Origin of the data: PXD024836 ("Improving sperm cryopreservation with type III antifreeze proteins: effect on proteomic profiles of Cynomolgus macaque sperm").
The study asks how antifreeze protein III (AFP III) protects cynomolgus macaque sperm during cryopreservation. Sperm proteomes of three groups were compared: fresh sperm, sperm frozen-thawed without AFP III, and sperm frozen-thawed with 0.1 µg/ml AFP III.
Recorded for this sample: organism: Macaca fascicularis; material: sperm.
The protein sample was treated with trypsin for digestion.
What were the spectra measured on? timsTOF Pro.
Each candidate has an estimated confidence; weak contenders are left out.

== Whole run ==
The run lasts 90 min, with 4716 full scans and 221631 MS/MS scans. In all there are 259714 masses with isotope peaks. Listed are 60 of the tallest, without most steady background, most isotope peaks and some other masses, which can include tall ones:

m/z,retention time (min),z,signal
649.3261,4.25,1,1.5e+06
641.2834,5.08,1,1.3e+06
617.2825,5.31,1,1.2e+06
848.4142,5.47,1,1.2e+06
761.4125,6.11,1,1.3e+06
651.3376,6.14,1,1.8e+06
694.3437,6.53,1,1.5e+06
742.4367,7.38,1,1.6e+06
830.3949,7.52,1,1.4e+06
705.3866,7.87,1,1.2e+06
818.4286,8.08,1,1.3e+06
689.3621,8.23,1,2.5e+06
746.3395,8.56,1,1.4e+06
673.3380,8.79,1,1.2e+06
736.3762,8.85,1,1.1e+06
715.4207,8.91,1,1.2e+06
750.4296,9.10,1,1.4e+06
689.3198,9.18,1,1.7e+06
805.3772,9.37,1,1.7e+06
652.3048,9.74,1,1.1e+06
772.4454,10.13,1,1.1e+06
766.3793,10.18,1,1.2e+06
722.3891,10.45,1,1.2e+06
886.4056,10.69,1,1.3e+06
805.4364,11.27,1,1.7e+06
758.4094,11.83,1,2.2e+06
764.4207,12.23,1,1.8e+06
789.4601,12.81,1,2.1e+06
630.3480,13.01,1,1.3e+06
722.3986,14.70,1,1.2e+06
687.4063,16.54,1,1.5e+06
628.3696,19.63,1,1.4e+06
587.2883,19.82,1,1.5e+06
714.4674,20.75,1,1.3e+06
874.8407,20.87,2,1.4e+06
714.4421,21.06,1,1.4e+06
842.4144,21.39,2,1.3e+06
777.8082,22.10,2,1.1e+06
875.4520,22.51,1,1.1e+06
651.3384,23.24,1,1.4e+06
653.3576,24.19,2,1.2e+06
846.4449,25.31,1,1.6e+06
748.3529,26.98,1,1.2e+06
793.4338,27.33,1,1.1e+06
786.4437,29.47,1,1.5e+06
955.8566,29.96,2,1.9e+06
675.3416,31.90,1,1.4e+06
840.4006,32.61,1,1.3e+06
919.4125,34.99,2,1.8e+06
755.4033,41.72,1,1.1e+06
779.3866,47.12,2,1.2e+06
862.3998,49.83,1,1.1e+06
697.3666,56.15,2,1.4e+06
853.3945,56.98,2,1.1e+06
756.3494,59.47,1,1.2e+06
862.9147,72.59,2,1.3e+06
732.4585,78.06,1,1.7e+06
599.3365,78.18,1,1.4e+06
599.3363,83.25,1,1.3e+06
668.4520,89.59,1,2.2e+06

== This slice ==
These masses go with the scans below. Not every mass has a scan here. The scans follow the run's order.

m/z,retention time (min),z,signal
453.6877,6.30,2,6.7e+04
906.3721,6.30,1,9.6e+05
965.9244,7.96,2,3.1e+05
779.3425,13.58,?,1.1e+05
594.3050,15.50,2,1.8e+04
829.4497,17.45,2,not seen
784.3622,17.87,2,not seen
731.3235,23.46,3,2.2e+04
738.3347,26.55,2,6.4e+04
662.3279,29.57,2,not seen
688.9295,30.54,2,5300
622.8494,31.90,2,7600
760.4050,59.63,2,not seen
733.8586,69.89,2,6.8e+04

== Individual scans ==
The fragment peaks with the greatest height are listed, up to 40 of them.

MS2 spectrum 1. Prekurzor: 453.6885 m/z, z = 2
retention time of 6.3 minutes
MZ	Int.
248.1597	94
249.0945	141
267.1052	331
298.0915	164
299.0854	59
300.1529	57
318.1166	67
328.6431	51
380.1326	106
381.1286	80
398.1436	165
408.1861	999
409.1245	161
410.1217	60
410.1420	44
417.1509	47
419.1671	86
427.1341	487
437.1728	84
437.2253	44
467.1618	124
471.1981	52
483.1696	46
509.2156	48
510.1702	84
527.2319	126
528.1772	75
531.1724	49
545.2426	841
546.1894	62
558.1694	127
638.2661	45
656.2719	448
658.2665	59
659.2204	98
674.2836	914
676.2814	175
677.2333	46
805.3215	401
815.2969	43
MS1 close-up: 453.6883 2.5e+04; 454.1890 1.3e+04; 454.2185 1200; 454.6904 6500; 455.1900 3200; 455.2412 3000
Peptide matches:
  TMEHC(+57.02)TK [99%]
Labelled peaks:
248.1597: y_2
249.0945: int EH-H2O
267.1052: int EH
298.0915: int HC(+57.02)
328.6431: y_5-H2O(2+)
380.1326: int MEH-H2O
398.1436: int MEH
408.1861: y_3
409.1245: int EHC(+57.02)-H2O
427.1341: int EHC(+57.02)
527.2319: y_4-H2O
528.1772: int EHC(+57.02)T
545.2426: y_4
558.1694: int MEHC(+57.02)
656.2719: y_5-H2O
659.2204: b_5
674.2836: y_5
805.3215: y_6

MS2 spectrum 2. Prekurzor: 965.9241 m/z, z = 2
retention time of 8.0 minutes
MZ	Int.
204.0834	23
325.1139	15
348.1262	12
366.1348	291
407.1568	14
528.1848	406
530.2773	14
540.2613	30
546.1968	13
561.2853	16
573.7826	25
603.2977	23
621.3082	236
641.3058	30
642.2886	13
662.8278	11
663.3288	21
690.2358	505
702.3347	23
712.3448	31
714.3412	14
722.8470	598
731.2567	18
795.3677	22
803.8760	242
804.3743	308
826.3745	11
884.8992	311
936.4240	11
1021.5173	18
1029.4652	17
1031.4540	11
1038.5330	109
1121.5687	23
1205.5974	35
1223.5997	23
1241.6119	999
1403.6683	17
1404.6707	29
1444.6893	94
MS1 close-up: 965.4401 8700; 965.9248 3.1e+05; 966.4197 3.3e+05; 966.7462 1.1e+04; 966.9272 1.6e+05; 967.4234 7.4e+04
Peptide matches: none found

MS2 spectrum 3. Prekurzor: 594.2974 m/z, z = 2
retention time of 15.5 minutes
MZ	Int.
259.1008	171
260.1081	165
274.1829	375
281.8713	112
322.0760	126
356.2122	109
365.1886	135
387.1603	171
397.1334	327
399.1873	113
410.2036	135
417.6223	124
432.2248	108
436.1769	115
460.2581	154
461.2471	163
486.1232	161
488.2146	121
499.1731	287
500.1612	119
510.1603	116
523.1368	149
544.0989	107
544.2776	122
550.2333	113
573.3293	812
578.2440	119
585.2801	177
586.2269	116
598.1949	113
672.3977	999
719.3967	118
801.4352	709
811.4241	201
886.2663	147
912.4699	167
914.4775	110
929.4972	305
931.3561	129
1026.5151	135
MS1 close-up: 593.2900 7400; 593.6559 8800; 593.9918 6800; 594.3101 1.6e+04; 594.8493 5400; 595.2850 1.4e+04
Peptide matches:
  SGNQEVLADVR [99%]
Labelled peaks:
259.1008: b_3
274.1829: y_2
387.1603: b_4
499.1731: b_5-NH3
573.3293: y_5
672.3977: y_6
801.4352: y_7
912.4699: y_8-NH3
929.4972: y_8
1026.5151: y_9-NH3

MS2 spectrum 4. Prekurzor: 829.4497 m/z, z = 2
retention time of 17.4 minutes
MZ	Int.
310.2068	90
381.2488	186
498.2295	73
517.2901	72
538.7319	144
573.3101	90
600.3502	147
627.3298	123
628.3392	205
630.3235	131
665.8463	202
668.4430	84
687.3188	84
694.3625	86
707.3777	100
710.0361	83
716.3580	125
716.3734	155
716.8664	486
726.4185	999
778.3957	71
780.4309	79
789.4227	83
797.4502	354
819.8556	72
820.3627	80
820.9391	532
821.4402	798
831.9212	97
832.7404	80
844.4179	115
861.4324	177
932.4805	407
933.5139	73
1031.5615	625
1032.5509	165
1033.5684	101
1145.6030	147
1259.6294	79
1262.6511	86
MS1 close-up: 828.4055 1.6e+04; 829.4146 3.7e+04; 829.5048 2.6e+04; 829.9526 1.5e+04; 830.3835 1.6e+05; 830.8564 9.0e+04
Peptide matches:
  ILTANNPHAPQNIVR [99%]
Labelled peaks:
310.2068: b_3-H2O
381.2488: b_4-H2O
573.3101: y_10(2+)
627.3298: b_6
630.3235: y_11(2+)
665.8463: y_12(2+)
707.3777: b_7-NH3
716.3734: y_13(2+)
726.4185: y_6
780.4309: y_7-NH3
797.4502: y_7
820.9391: parent-NH3(2+)
821.4402: parent-NH3(2+) iso1
844.4179: b_8-NH3
861.4324: b_8
932.4805: b_9
1031.5615: y_9
1145.6030: y_10
1259.6294: y_11

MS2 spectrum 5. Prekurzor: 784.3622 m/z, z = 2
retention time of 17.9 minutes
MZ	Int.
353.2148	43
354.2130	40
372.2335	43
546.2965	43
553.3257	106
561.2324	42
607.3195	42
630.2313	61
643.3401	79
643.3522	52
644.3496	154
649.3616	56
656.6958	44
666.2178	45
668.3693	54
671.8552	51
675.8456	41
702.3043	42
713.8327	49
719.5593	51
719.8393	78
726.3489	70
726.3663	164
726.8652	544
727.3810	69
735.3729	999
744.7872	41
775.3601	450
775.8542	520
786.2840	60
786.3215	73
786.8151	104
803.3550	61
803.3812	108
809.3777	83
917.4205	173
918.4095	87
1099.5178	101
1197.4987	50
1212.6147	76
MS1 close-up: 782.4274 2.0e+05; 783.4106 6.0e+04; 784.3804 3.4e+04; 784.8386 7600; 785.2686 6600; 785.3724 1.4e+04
Peptide matches:
  EKLS(+79.97)INC(+57.02)PSQGVR [95%]
Labelled peaks:
353.2148: b_3-H2O
546.2965: y_5
553.3257: b_5-H3PO4
643.3522: y_6
719.8393: y_12(2+)
735.3729: parent-H3PO4(2+)
775.3601: parent-H2O(2+)
775.8542: parent-NH3(2+)
803.3812: y_7
917.4205: y_8
1099.5178: y_10-H3PO4
1197.4987: y_10
1212.6147: y_11-H3PO4

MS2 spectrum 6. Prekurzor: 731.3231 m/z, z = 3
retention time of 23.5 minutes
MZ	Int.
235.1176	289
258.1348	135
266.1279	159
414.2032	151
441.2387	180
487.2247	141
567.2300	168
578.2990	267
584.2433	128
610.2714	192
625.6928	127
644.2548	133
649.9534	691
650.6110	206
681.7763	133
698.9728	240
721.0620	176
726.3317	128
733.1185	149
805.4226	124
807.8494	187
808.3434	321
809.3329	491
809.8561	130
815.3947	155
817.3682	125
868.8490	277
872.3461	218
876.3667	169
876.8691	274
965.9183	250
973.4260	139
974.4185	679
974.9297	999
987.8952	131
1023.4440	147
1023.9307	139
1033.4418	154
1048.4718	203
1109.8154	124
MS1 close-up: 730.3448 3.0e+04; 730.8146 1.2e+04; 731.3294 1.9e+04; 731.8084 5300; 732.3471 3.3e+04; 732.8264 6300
Peptide matches:
  PFPVHPGTPEC(+57.02)C(+57.02)THEGLEK [80%]
Labelled peaks:
441.2387: b_4
487.2247: y_8(2+)
567.2300: y_9(2+)
578.2990: b_5
610.2714: b_11(2+)
649.9534: y_17(3+)
698.9728: y_18(3+)
807.8494: y_14(2+)
809.3329: b_14(2+)
815.3947: b_8-H2O
876.3667: y_15(2+)
876.8691: y_15(2+) iso1
965.9183: y_17-NH3(2+)
973.4260: y_8
974.4185: y_17(2+)
1023.4440: b_18(2+)

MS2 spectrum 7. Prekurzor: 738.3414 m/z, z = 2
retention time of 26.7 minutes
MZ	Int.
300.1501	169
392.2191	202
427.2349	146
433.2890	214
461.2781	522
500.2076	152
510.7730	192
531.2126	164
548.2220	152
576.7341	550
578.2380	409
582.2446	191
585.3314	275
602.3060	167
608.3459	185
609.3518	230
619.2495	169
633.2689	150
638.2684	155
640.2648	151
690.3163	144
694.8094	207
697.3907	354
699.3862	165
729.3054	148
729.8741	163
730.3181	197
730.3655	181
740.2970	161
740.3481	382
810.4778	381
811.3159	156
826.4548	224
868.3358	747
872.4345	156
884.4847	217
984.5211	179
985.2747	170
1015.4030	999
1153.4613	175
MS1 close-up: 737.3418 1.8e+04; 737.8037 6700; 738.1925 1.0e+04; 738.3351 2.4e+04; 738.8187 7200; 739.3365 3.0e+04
Peptide matches:
  PLIHFGNDYEDR [99%]
Labelled peaks:
433.2890: a_4
461.2781: b_4
576.7341: y_9(2+)
582.2446: y_4
608.3459: b_5
633.2689: y_10(2+)
811.3159: y_6
868.3358: y_7
1015.4030: y_8

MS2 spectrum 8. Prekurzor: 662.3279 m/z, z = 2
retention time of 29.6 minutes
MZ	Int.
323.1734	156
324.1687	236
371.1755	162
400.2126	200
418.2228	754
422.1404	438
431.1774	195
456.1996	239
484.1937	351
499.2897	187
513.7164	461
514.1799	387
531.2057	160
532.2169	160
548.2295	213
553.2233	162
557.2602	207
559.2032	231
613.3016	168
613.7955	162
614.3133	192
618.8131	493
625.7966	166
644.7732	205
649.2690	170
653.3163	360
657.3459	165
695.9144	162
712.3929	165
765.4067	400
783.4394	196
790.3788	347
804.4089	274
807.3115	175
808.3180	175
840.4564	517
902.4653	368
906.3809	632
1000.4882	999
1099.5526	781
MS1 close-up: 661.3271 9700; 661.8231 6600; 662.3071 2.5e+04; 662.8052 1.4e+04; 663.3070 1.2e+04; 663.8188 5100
Peptide matches:
  SHVC(+57.02)GASLLSHR [80%]
Labelled peaks:
324.1687: b_3
456.1996: a_4
484.1937: b_4
618.8131: y_11(2+)
653.3163: parent-H2O(2+)
712.3929: y_6
783.4394: y_7
840.4564: y_8
1000.4882: y_9
1099.5526: y_10

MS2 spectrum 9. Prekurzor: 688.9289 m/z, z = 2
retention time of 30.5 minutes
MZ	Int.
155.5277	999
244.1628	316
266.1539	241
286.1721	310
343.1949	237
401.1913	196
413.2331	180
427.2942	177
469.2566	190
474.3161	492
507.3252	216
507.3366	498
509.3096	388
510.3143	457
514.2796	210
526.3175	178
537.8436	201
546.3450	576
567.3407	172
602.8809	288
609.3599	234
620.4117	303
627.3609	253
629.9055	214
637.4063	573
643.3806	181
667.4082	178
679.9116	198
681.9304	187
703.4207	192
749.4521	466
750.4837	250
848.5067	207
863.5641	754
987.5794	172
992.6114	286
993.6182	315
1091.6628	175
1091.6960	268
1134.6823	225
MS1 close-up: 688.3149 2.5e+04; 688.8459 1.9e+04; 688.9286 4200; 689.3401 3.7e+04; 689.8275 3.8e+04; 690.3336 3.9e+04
Peptide matches:
  TALVELLKHKPK [99%]
Labelled peaks:
244.1628: y_2
286.1721: b_3
413.2331: int ALVE
507.3366: int LKHK
509.3096: y_4
514.2796: b_5
546.3450: y_9(2+)
567.3407: b_10(2+)
602.8809: y_10(2+)
609.3599: b_6-H2O
627.3609: b_6
637.4063: y_5
679.9116: parent-H2O(2+)
750.4837: y_6
863.5641: y_7
987.5794: b_9-H2O
992.6114: y_8
993.6182: y_8 iso1
1091.6960: y_9

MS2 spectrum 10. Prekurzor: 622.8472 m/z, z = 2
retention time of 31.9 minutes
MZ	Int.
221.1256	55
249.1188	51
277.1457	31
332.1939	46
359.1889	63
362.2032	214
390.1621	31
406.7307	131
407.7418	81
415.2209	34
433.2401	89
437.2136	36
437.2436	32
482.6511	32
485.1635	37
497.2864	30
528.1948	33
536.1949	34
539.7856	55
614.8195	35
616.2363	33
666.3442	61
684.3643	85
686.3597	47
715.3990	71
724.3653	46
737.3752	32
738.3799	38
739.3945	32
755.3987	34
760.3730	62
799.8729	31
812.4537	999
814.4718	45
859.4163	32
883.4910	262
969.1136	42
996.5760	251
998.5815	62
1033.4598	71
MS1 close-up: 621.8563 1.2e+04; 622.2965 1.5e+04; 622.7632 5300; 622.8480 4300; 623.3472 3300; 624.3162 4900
Peptide matches:
  TFLAPVTRPDK [99%]
Labelled peaks:
221.1256: a_2
249.1188: b_2
332.1939: int FLA
359.1889: y_3
362.2032: b_3
406.7307: y_7(2+)
433.2401: b_4
715.3990: y_6
812.4537: y_7
883.4910: y_8
996.5760: y_9

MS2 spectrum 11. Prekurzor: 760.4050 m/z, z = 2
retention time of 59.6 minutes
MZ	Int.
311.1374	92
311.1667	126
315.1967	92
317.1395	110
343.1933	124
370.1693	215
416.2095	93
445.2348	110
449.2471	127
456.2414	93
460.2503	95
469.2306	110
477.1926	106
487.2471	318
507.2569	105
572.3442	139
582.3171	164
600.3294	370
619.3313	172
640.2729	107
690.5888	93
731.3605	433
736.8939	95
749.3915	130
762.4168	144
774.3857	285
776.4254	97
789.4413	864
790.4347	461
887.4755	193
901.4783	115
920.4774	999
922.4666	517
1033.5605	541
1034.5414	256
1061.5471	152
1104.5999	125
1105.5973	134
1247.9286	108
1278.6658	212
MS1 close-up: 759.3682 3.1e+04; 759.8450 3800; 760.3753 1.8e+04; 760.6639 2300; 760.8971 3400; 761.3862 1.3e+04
Peptide matches:
  VAASSAIMGLIETTR [90%]
Labelled peaks:
311.1667: b_4-H2O
416.2095: b_5
469.2306: b_6-H2O
487.2471: b_6
582.3171: b_7-H2O
600.3294: b_7
619.3313: y_5
731.3605: b_8
789.4413: y_7
901.4783: b_10
920.4774: y_8
1033.5605: y_9
1104.5999: y_10
1105.5973: y_10 iso1
1278.6658: y_12

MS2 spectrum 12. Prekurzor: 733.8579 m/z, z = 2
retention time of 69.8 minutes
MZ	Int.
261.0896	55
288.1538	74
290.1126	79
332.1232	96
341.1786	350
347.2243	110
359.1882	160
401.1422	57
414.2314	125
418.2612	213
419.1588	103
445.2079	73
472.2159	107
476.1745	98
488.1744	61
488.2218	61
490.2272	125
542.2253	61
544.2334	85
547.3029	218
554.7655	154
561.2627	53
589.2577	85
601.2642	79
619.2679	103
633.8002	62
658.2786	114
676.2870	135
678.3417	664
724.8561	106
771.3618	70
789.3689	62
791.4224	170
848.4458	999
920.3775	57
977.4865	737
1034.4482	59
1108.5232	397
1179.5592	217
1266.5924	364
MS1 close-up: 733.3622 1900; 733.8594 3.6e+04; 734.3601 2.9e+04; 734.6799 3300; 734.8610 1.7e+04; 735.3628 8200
Peptide matches:
  SISAMEGIMEALSK [99%]
Labelled peaks:
261.0896: int ME
288.1538: b_3
290.1126: int SAM
332.1232: int AME
341.1786: b_4-H2O
347.2243: y_3
359.1882: b_4
418.2612: y_4
445.2079: int IMEA
472.2159: b_5-H2O
490.2272: b_5
547.3029: y_5
554.7655: y_10(2+)
619.2679: b_6
633.8002: y_12(2+)
658.2786: b_7-H2O
676.2870: b_7
678.3417: y_6
724.8561: parent-H2O(2+)
771.3618: b_8-H2O
789.3689: b_8
791.4224: y_7
848.4458: y_8
977.4865: y_9
1108.5232: y_10
1179.5592: y_11
1266.5924: y_12

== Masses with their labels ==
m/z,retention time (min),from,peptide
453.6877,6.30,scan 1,TMEHC(+57.02)TK
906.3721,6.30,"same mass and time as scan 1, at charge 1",TMEHC(+57.02)TK
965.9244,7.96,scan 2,unknown
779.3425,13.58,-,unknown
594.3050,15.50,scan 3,SGNQEVLADVR
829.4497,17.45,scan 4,ILTANNPHAPQNIVR
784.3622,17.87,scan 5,EKLS(+79.97)INC(+57.02)PSQGVR
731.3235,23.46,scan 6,PFPVHPGTPEC(+57.02)C(+57.02)THEGLEK (uncertain)
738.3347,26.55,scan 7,PLIHFGNDYEDR
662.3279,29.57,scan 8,SHVC(+57.02)GASLLSHR (uncertain)
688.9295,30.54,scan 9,TALVELLKHKPK
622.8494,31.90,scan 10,TFLAPVTRPDK
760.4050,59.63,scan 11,VAASSAIMGLIETTR
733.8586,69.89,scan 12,SISAMEGIMEALSK